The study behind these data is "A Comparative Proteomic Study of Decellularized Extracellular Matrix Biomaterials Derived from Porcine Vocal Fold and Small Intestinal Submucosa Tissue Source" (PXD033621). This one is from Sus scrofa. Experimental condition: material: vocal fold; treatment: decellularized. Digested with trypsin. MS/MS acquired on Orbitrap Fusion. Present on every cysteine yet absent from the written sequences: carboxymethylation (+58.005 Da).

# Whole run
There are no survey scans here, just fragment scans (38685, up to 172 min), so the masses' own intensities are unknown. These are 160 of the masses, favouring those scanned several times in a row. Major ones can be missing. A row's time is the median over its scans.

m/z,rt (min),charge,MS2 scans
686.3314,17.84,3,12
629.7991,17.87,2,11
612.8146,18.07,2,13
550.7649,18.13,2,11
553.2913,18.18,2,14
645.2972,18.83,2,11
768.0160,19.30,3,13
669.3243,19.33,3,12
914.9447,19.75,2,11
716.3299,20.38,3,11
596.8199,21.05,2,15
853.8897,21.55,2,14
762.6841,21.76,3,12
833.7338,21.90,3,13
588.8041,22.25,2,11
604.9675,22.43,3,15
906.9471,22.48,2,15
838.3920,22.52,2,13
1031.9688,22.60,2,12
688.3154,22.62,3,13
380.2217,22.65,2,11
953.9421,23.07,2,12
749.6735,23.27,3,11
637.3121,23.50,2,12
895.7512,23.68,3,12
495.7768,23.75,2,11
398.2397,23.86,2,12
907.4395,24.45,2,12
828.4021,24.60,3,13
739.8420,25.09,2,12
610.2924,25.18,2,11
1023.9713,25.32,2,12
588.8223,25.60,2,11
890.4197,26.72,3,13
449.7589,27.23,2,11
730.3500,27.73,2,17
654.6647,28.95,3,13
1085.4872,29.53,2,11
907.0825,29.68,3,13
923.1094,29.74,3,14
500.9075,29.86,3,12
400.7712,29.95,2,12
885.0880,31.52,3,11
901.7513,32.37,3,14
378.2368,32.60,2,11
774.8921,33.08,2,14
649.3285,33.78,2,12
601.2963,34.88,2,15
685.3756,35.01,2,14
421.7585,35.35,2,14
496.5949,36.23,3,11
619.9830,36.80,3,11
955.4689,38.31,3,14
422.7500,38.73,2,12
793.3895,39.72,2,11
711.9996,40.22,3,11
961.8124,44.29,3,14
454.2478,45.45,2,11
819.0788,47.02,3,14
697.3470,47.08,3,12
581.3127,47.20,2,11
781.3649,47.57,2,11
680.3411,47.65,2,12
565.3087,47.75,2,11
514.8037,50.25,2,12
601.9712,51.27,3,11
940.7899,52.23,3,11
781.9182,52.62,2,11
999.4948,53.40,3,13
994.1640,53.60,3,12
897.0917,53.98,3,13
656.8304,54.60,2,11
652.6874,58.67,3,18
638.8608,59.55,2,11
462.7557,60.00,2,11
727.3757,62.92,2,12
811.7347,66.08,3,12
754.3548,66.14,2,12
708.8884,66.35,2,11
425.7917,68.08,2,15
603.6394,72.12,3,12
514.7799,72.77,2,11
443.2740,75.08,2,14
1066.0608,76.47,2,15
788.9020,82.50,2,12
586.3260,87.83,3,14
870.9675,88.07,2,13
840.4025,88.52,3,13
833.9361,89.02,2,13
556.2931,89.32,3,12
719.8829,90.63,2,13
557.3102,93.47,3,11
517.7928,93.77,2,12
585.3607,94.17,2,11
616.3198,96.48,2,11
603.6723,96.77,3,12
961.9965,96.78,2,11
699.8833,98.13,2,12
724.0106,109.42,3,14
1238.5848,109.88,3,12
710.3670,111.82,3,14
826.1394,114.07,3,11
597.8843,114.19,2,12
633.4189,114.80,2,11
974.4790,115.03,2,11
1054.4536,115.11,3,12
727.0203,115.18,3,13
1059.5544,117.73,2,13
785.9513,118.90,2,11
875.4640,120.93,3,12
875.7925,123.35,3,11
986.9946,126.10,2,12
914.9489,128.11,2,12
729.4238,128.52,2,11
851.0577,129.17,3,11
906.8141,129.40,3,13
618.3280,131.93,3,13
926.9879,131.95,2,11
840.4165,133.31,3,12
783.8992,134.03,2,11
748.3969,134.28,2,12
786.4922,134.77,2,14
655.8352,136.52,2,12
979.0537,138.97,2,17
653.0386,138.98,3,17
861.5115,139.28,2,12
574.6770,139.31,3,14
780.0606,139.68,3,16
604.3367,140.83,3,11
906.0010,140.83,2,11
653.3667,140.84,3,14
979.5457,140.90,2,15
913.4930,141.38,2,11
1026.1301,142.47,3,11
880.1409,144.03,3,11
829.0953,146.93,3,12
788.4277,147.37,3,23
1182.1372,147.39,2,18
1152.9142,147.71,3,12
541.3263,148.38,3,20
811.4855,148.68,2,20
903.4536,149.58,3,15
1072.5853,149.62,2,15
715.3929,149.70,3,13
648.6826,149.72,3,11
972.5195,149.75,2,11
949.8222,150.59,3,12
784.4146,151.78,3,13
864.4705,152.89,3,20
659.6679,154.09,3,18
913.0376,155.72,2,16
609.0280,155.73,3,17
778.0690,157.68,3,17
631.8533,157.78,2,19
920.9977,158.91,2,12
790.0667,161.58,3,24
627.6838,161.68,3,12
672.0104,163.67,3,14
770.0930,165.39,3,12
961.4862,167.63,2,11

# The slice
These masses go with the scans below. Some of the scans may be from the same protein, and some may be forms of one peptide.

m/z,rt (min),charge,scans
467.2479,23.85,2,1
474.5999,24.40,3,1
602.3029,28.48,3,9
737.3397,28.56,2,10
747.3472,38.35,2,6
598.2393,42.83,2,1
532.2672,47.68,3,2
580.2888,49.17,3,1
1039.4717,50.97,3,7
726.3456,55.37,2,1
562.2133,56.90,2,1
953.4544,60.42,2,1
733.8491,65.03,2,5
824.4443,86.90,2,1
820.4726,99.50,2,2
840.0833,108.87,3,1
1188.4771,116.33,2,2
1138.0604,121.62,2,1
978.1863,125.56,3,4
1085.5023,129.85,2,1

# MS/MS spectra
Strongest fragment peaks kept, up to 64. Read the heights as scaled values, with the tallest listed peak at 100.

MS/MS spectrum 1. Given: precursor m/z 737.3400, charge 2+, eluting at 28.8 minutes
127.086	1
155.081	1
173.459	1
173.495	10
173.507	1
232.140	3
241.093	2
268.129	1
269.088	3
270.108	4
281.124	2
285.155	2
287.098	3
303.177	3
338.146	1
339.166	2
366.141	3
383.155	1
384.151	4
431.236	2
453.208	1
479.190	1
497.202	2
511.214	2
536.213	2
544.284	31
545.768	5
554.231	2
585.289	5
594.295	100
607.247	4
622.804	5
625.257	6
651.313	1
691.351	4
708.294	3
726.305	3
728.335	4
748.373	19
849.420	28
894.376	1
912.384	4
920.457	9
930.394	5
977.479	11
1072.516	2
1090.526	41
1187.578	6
Candidate sequences: unknown

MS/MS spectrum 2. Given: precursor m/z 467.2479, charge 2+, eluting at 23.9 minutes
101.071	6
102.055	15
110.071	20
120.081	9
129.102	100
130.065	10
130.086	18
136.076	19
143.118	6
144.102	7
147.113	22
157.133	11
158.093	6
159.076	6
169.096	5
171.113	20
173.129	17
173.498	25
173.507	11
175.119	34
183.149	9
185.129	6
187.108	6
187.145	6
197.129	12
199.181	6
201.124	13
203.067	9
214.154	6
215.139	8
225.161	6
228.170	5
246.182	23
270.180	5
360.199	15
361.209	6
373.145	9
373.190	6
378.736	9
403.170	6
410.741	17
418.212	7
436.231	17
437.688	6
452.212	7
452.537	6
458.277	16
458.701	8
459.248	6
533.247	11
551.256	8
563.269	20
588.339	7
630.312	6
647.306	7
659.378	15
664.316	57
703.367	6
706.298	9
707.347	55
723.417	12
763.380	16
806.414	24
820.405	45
Candidate sequences: {"LGVTSDDVK": 0.99}
Ion assignments: 147.113 [y1], 246.182 [y2], 361.209 [y3], 563.269 [y5], 664.316 [y6], 763.380 [y7], 820.405 [y8], 171.113 [b2], 270.180 [b3], 129.102 [y1-H2O], 130.086 [y1-NH3], 228.170 [y2-H2O], 373.190 [y7-H2O^2+], 143.118 [a2]

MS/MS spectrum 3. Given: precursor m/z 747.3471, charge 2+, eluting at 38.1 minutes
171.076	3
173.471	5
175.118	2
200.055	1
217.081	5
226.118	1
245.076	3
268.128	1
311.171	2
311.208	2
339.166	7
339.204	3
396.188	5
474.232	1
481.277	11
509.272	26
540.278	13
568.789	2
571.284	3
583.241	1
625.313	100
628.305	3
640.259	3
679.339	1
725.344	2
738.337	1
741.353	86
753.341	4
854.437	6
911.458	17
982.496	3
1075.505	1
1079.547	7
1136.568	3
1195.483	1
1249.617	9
Candidate sequences: no confident match

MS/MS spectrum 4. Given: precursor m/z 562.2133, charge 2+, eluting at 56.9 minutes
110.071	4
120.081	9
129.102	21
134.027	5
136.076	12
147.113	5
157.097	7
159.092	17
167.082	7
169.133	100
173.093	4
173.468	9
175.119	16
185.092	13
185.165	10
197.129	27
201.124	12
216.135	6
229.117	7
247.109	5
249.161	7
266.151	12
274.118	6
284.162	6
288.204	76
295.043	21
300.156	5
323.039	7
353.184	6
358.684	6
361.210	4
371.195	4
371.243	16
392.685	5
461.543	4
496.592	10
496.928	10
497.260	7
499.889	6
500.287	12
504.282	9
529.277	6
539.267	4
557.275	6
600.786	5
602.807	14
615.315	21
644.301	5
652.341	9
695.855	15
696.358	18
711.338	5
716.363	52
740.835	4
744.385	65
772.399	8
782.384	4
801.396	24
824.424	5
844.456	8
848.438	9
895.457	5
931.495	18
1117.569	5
Candidate sequences: {"CCWDEPVR": 0.99}
Ion assignments: 175.119 [y1], 371.243 [y3], 500.287 [y4], 615.315 [y5], 801.396 [y6], 323.039 [b2], 392.685 [y6-NH3^2+], 134.027 [a1], 295.043 [a2], 159.092 [imm(W)]

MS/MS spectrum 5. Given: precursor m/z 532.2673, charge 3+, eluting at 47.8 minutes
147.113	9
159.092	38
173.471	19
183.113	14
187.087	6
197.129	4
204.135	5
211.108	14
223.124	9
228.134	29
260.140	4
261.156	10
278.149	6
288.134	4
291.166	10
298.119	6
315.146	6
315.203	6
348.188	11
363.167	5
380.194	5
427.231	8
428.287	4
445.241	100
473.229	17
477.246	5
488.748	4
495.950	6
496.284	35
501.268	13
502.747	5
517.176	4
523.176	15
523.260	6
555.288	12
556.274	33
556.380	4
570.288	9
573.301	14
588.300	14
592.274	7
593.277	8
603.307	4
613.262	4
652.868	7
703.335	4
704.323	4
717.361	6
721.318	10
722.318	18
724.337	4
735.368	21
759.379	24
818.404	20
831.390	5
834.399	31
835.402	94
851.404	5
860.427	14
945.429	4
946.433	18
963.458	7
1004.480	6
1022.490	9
Candidate sequences: {"KSEGVSFTWQPSGGK": 0.99}
Ion assignments: 147.113 [y1], 204.135 [y2], 261.156 [y3], 348.188 [y4], 445.241 [y5], 223.124 [y5^2+], 573.301 [y6], 759.379 [y7], 380.194 [y7^2+], 860.427 [y8], 501.268 [b5], 588.300 [b6], 735.368 [b7], 1022.490 [b9], 427.231 [y5-H2O], 555.288 [y6-H2O], 556.274 [y6-NH3], 278.149 [y6-H2O^2+], 570.288 [b6-H2O], 717.361 [b7-H2O], 818.404 [b8-H2O], 1004.480 [b9-H2O], 502.747 [b9-H2O^2+], 260.140 [internal-TW-CO], 288.134 [internal-TW], 315.146 [internal-WQ], 159.092 [imm(W)]
Looks chimeric with: VQLEDWSGK (2+), giving 228.134 [b2], 291.166 [y3], 477.246 [y4], 592.274 [y5], 721.318 [y6], 834.399 [y7]

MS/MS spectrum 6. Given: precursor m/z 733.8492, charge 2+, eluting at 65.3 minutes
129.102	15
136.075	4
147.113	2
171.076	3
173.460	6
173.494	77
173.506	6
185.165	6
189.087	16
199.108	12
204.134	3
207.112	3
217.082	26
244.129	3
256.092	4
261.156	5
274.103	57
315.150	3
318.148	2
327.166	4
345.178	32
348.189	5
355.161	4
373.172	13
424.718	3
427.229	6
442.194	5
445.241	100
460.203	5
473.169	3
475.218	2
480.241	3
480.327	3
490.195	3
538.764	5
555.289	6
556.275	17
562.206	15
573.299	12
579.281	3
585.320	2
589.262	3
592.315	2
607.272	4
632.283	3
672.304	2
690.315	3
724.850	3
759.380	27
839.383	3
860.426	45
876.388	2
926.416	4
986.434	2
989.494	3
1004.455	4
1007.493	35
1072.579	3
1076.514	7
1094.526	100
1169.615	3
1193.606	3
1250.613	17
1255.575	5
Relative to scan 5, the neutral mass is about 128.10 Da lighter. Shared peaks include that scan's y1, y2, y3, y4, y5, y6, y7 and y8. Shifted by that mass: that scan's b5 to 373.172 (b4 here), b6 to 460.203 (b5 here), b7 to 607.272 (b6 here).
Candidate sequences: {"SEGVSFTWQPSGGK": 0.99}
Ion assignments: 147.113 [y1], 204.134 [y2], 261.156 [y3], 348.189 [y4], 445.241 [y5], 573.299 [y6], 759.380 [y7], 860.426 [y8], 1007.493 [y9], 1094.526 [y10], 1193.606 [y11], 1250.613 [y12], 217.082 [b2], 274.103 [b3], 373.172 [b4], 460.203 [b5], 607.272 [b6], 129.102 [y1-H2O], 244.129 [y3-NH3], 427.229 [y5-H2O], 555.289 [y6-H2O], 556.275 [y6-NH3], 1076.514 [y10-H2O], 538.764 [y10-H2O^2+], 256.092 [b3-H2O], 355.161 [b4-H2O], 442.194 [b5-H2O], 589.262 [b6-H2O], 690.315 [b7-H2O], 876.388 [b8-H2O], 1004.455 [b9-H2O], 189.087 [a2], 345.178 [a4], 579.281 [a6], 724.850 [precursor-H2O^2+]

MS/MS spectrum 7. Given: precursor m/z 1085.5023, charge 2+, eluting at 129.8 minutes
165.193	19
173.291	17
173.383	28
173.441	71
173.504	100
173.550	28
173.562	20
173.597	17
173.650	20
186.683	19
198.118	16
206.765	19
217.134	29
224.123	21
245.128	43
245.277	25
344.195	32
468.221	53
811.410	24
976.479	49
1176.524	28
Candidate sequences: {"NTENFLKECGEKLSQEDK": 0.60, "anything else": 0.40}
Ion assignments: 976.479 [b8], 1176.524 [y10-H2O]

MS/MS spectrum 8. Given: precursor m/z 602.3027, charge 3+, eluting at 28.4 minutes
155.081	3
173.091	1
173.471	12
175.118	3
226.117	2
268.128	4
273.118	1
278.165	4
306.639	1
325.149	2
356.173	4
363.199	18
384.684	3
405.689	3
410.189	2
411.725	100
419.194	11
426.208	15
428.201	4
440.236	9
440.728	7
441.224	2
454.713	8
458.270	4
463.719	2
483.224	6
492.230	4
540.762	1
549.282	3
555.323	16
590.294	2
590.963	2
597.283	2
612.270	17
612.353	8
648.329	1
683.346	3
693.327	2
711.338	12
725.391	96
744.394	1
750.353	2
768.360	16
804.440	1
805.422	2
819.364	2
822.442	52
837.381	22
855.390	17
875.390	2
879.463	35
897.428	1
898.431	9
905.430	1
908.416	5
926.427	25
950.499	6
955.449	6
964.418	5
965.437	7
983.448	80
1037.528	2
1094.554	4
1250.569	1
Candidate sequences: {"QLLQEEVGAVGM[Oxidation]EVMR": 0.50, "QLLQEEVGAVGMEVM[Oxidation]R": 0.35}
Too few site-determining ions to place the modification firmly.
Ion assignments (top candidate): 175.118 [y1], 837.381 [y7], 419.194 [y7^2+], 908.416 [y8], 454.713 [y8^2+], 965.437 [y9], 483.224 [y9^2+], 597.283 [y11^2+], 819.364 [y7-H2O], 410.189 [y7-H2O^2+]

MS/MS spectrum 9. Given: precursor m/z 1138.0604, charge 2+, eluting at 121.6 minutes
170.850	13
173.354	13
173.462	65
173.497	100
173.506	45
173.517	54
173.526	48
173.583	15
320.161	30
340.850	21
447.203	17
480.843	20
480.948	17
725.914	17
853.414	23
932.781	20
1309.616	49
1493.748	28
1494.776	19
Candidate sequences: {"TAFISDFAITADENTFVGDIK": 0.60, "anything else": 0.40}
Ion assignments: 1309.616 [y12], 1493.748 [y14], 320.161 [b3], 853.414 [b8]

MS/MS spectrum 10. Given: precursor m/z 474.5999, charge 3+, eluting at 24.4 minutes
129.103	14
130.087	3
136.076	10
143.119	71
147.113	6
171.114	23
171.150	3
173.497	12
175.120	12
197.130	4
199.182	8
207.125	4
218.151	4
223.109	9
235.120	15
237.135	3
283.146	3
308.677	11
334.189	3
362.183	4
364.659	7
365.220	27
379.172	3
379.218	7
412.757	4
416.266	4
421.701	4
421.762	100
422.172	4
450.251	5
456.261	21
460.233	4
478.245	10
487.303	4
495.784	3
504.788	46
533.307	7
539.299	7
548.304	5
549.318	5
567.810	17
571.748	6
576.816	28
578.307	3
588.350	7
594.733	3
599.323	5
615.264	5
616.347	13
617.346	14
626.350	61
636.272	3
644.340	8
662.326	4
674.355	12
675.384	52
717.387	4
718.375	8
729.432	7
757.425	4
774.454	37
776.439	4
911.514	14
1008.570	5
Candidate sequences: {"AVVGSPHVSTAAAVR": 0.99}
Ion assignments: 175.120 [y1], 416.266 [y4], 487.303 [y5], 588.350 [y6], 675.384 [y7], 774.454 [y8], 911.514 [y9], 456.261 [y9^2+], 1008.570 [y10], 504.788 [y10^2+], 548.304 [y11^2+], 576.816 [y12^2+], 626.350 [y13^2+], 171.114 [b2], 757.425 [y8-NH3], 379.218 [y8-NH3^2+], 495.784 [y10-H2O^2+], 539.299 [y11-H2O^2+], 567.810 [y12-H2O^2+], 617.346 [y13-H2O^2+], 143.119 [a2], 207.125 [internal-PH-CO], 235.120 [internal-PH], 237.135 [internal-HV], 334.189 [internal-PHV]

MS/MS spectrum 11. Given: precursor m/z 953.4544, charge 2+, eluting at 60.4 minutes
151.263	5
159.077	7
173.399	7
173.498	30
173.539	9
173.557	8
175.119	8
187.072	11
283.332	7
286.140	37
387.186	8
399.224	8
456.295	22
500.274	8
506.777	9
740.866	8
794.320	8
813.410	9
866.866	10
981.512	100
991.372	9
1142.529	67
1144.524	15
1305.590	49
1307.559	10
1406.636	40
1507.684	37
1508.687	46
Candidate sequences: {"GEVITTYCPANNEPIAR": 0.99}
Ion assignments: 175.119 [y1], 456.295 [y4], 981.512 [y9], 1142.529 [y10], 1305.590 [y11], 1406.636 [y12], 1507.684 [y13], 187.072 [b2], 286.140 [b3], 399.224 [b4], 500.274 [b5], 159.077 [a2], 1508.687 [y13 iso1]

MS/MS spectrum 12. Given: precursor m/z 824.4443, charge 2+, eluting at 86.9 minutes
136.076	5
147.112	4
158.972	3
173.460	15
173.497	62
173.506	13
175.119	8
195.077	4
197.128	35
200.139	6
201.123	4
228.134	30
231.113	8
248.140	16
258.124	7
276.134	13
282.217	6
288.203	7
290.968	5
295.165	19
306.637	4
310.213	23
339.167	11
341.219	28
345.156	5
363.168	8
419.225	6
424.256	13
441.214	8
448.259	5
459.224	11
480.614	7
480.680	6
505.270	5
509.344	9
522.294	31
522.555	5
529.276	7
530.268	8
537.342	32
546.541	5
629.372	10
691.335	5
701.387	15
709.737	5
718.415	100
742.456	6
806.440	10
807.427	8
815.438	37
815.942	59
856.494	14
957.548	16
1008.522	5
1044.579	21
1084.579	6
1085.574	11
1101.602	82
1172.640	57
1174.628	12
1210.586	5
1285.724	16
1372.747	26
Candidate sequences: {"QFSLAGSTNLNGGLLR": 0.99}
Ion assignments: 175.119 [y1], 288.203 [y2], 629.372 [y6], 742.456 [y7], 856.494 [y8], 957.548 [y9], 1044.579 [y10], 1101.602 [y11], 1172.640 [y12], 1285.724 [y13], 1372.747 [y14], 276.134 [b2], 363.168 [b3], 691.335 [b7], 1084.579 [y11-NH3], 258.124 [b2-H2O], 345.156 [b3-H2O], 459.224 [b4-NH3], 529.276 [b5-H2O], 248.140 [a2], 815.438 [precursor-H2O^2+], 200.139 [internal-NL-CO], 201.123 [internal-SL], 228.134 [internal-NL], 341.219 [internal-GGLL], 419.225 [internal-FSLA], 815.942 [precursor-H2O^2+ iso1]

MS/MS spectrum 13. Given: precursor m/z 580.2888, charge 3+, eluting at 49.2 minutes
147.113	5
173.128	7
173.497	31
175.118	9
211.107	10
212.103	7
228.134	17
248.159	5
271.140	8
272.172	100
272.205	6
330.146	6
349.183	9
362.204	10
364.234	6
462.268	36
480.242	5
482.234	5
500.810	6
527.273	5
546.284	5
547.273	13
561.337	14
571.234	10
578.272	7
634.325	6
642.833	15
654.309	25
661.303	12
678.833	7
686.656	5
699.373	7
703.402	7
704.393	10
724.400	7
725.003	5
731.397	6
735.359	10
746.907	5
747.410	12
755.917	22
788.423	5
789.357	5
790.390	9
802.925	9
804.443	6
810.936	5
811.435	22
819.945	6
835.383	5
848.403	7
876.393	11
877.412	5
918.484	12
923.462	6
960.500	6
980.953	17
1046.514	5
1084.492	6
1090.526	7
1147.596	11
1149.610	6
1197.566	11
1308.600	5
Candidate sequences: {"AAQIGAHTLSGACLDPR": 0.90}
Ion assignments: 175.118 [y1], 272.172 [y2], 661.303 [y5], 789.357 [y7], 876.393 [y8], 1090.526 [y10], 271.140 [b3], 790.390 [y15-NH3^2+]

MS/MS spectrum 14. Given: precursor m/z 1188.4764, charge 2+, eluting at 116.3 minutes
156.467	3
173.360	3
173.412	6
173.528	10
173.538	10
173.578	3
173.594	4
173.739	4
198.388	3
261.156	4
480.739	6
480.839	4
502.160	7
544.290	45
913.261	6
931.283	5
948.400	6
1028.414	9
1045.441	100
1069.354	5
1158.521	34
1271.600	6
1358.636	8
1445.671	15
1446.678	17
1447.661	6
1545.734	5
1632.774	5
Candidate sequences: {"DSCGCYSVSSILPGCADPWNK": 0.90}
Ion assignments: 261.156 [y2], 544.290 [y4], 948.400 [y8], 1045.441 [y9], 1158.521 [y10], 1271.600 [y11], 1358.636 [y12], 1445.671 [y13], 931.283 [b8], 1028.414 [y9-NH3], 913.261 [b8-H2O], 502.160 [internal-PGCAD], 1446.678 [y13 iso1]

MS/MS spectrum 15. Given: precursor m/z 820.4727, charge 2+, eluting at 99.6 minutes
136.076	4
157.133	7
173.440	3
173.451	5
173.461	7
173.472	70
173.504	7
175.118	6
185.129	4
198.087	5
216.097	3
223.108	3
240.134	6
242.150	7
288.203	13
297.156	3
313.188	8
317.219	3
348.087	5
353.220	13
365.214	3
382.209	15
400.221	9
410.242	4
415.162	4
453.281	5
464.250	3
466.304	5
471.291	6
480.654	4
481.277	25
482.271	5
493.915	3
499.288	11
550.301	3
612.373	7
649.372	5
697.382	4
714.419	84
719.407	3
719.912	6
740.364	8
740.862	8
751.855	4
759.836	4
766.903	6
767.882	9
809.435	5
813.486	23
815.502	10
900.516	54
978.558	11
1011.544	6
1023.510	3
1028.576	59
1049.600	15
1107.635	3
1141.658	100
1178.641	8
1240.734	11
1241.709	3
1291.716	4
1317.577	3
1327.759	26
Candidate sequences: {"ALQSVLQSVPLSELR": 0.99}
Ion assignments: 175.118 [y1], 288.203 [y2], 714.419 [y6], 813.486 [y7], 900.516 [y8], 1028.576 [y9], 1141.658 [y10], 1240.734 [y11], 1327.759 [y12], 185.129 [b2], 313.188 [b3], 400.221 [b4], 499.288 [b5], 612.373 [b6], 697.382 [y6-NH3], 1011.544 [y9-NH3], 719.407 [y13-H2O^2+], 382.209 [b4-H2O], 481.277 [b5-H2O], 157.133 [a2], 471.291 [a5], 198.087 [internal-QS-H2O], 216.097 [internal-QS], 242.150 [internal-LQ]

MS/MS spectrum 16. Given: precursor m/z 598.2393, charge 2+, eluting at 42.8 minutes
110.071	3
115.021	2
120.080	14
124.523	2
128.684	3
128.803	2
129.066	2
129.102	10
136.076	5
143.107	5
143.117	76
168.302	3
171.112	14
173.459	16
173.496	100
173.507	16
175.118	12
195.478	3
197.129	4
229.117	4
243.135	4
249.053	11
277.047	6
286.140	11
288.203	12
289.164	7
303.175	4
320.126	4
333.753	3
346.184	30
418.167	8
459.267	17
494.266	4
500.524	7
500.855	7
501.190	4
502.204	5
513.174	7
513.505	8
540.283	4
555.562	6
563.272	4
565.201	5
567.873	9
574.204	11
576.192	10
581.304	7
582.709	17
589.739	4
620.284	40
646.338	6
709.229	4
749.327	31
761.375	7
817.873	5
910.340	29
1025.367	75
Candidate sequences: {"GIDCECLGGGR": 0.99}
Ion assignments: 175.118 [y1], 289.164 [y3], 346.184 [y4], 459.267 [y5], 620.284 [y6], 749.327 [y7], 910.340 [y8], 1025.367 [y9], 171.112 [b2], 286.140 [b3], 576.192 [b5], 143.117 [a2], 229.117 [internal-ID], 249.053 [internal-DC-CO], 277.047 [internal-DC]

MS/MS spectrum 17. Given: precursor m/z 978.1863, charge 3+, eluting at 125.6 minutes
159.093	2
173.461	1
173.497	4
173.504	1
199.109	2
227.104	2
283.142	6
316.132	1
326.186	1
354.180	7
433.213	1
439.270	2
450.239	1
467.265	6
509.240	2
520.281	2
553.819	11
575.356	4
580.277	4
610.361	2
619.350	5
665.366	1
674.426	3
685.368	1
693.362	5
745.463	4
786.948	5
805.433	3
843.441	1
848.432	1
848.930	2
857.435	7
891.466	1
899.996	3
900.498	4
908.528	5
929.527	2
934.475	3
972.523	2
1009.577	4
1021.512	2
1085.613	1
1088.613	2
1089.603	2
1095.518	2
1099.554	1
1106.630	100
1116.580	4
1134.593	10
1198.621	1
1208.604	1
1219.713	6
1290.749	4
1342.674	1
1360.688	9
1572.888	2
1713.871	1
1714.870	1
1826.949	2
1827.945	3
Candidate sequences: {"DKYLVWESLPEPGQAIPTYAVTSVLR": 0.99}
Ion assignments: 575.356 [y5], 674.426 [y6], 745.463 [y7], 908.528 [y8], 1009.577 [y9], 1106.630 [y10], 553.819 [y10^2+], 1219.713 [y11], 610.361 [y11^2+], 1290.749 [y12], 1572.888 [y15], 786.948 [y15^2+], 899.996 [y17^2+], 520.281 [b4], 619.350 [b5], 805.433 [b6], 934.475 [b7], 1021.512 [b8], 1134.593 [b9], 1360.688 [b11], 1713.871 [b15], 857.435 [b15^2+], 1826.949 [b16], 1088.613 [y10-H2O], 1089.603 [y10-NH3], 227.104 [b2-NH3], 1116.580 [b9-H2O], 1342.674 [b11-H2O], 848.432 [b15-H2O^2+], 848.930 [b15-NH3^2+], 972.523 [precursor-NH3^3+], 199.109 [internal-PT], 283.142 [internal-PGQ], 316.132 [internal-WE], 354.180 [internal-PGQA], 433.213 [internal-PTYA], 467.265 [internal-PGQAI], 509.240 [internal-PEPGQ], 580.277 [internal-PEPGQA], 159.093 [imm(W)], 900.498 [y17^2+ iso1], 1714.870 [b15 iso1], 1827.945 [b16 iso1]

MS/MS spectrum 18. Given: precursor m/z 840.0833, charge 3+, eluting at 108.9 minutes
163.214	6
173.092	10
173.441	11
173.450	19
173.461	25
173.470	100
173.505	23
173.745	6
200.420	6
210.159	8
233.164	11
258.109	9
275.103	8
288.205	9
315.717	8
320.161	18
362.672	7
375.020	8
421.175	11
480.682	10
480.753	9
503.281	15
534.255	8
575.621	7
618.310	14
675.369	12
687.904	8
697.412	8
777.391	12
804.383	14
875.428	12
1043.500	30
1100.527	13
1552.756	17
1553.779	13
Candidate sequences: {"TAFISDFAITADENTFVGDIKDK": 0.60, "anything else": 0.40}
Ion assignments: 675.369 [y6], 1552.756 [y14], 1043.500 [y19^2+], 173.092 [b2], 320.161 [b3]

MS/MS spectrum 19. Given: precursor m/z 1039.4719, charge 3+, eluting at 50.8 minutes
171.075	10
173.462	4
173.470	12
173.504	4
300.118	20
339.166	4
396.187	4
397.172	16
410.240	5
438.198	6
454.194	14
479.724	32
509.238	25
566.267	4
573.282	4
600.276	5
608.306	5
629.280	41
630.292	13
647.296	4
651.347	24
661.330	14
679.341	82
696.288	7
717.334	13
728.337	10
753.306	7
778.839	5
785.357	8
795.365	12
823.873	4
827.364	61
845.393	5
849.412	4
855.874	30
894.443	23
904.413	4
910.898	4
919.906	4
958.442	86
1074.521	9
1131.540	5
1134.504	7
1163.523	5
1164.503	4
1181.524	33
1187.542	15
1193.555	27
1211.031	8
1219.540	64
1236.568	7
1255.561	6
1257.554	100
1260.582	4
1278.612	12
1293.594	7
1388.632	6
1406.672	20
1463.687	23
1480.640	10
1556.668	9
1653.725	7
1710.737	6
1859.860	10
Candidate sequences: no reliable match

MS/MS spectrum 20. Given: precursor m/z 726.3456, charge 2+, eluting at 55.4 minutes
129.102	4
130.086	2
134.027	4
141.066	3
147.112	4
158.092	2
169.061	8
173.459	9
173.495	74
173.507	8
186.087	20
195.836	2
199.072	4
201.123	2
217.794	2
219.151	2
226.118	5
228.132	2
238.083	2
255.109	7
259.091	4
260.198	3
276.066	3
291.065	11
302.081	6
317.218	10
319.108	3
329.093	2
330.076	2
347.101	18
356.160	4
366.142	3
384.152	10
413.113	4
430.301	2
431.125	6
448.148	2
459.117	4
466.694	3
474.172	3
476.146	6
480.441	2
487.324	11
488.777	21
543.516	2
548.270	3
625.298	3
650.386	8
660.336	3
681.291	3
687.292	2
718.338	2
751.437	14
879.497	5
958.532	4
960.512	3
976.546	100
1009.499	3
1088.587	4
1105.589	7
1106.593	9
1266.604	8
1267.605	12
Candidate sequences: {"ANCEPQTYGIGLK": 0.99}
Ion assignments: 147.112 [y1], 260.198 [y2], 317.218 [y3], 430.301 [y4], 487.324 [y5], 650.386 [y6], 751.437 [y7], 879.497 [y8], 976.546 [y9], 488.777 [y9^2+], 1105.589 [y10], 1266.604 [y11], 186.087 [b2], 347.101 [b3], 476.146 [b4], 129.102 [y1-H2O], 130.086 [y1-NH3], 958.532 [y9-H2O], 625.298 [y11-NH3^2+], 169.061 [b2-NH3], 329.093 [b3-H2O], 330.076 [b3-NH3], 459.117 [b4-NH3], 158.092 [a2], 319.108 [a3], 448.148 [a4], 226.118 [internal-PQ], 276.066 [internal-NC], 291.065 [internal-CE], 660.336 [internal-PQTYGI], 1267.605 [y11 iso1]

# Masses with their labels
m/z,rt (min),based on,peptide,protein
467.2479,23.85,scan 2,LGVTSDDVK,MDH1
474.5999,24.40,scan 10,AVVGSPHVSTAAAVR,"Probable D-lactate dehydrogenase, mitochondrial (A0A481CI88)"
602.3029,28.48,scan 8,QLLQEEVGAVGM[Oxidation]EVMR (site uncertain),"Probable D-lactate dehydrogenase, mitochondrial (A0A481CI88)"
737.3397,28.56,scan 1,unlabelled,-
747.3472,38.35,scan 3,unlabelled,-
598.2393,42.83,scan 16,GIDCECLGGGR,PHPT1
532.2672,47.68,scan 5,KSEGVSFTWQPSGGK,IgM (A0A480QMR6)
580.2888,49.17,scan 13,AAQIGAHTLSGACLDPR,a variant or close relative of ETFDH
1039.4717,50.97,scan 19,unlabelled,-
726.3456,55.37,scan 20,ANCEPQTYGIGLK,ETFDH
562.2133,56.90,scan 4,CCWDEPVR,ACOT2 thioesterase (A0A8D1L3K3)
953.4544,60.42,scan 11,GEVITTYCPANNEPIAR,Alpha-aminoadipic semialdehyde dehydrogenase (A0A481AQ46)
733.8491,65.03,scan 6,SEGVSFTWQPSGGK,IgM (A0A480QMR6)
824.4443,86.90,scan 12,QFSLAGSTNLNGGLLR,ITIH1
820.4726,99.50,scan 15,ALQSVLQSVPLSELR,PSMD5
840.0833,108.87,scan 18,TAFISDFAITADENTFVGDIKDK (uncertain),"ITIH1, if the peptide is right"
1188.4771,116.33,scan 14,DSCGCYSVSSILPGCADPWNK,IgM (A0A480QMR6)
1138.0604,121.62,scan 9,TAFISDFAITADENTFVGDIK (uncertain),"ITIH1, if the peptide is right"
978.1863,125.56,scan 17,DKYLVWESLPEPGQAIPTYAVTSVLR,IgM (A0A480QMR6)
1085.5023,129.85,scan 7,NTENFLKECGEKLSQEDK (uncertain),"DST, if the peptide is right"

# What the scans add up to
- Scans 5, 6, 14 and 17: 4 peptides of IgM (A0A480QMR6). These scans cover residues 181-195, 205-225 and 302-327 of its 381 residues.
- Scans 8 and 10: 2 peptides of Probable D-lactate dehydrogenase, mitochondrial (A0A481CI88). These scans cover residues 45-59 and 459-474 of its 492 residues.
- Scans 13 and 20: 2 peptides of Electron transfer flavoprotein-ubiquinone oxidoreductase, mitochondrial (ETFDH, P55931) or of its close relatives.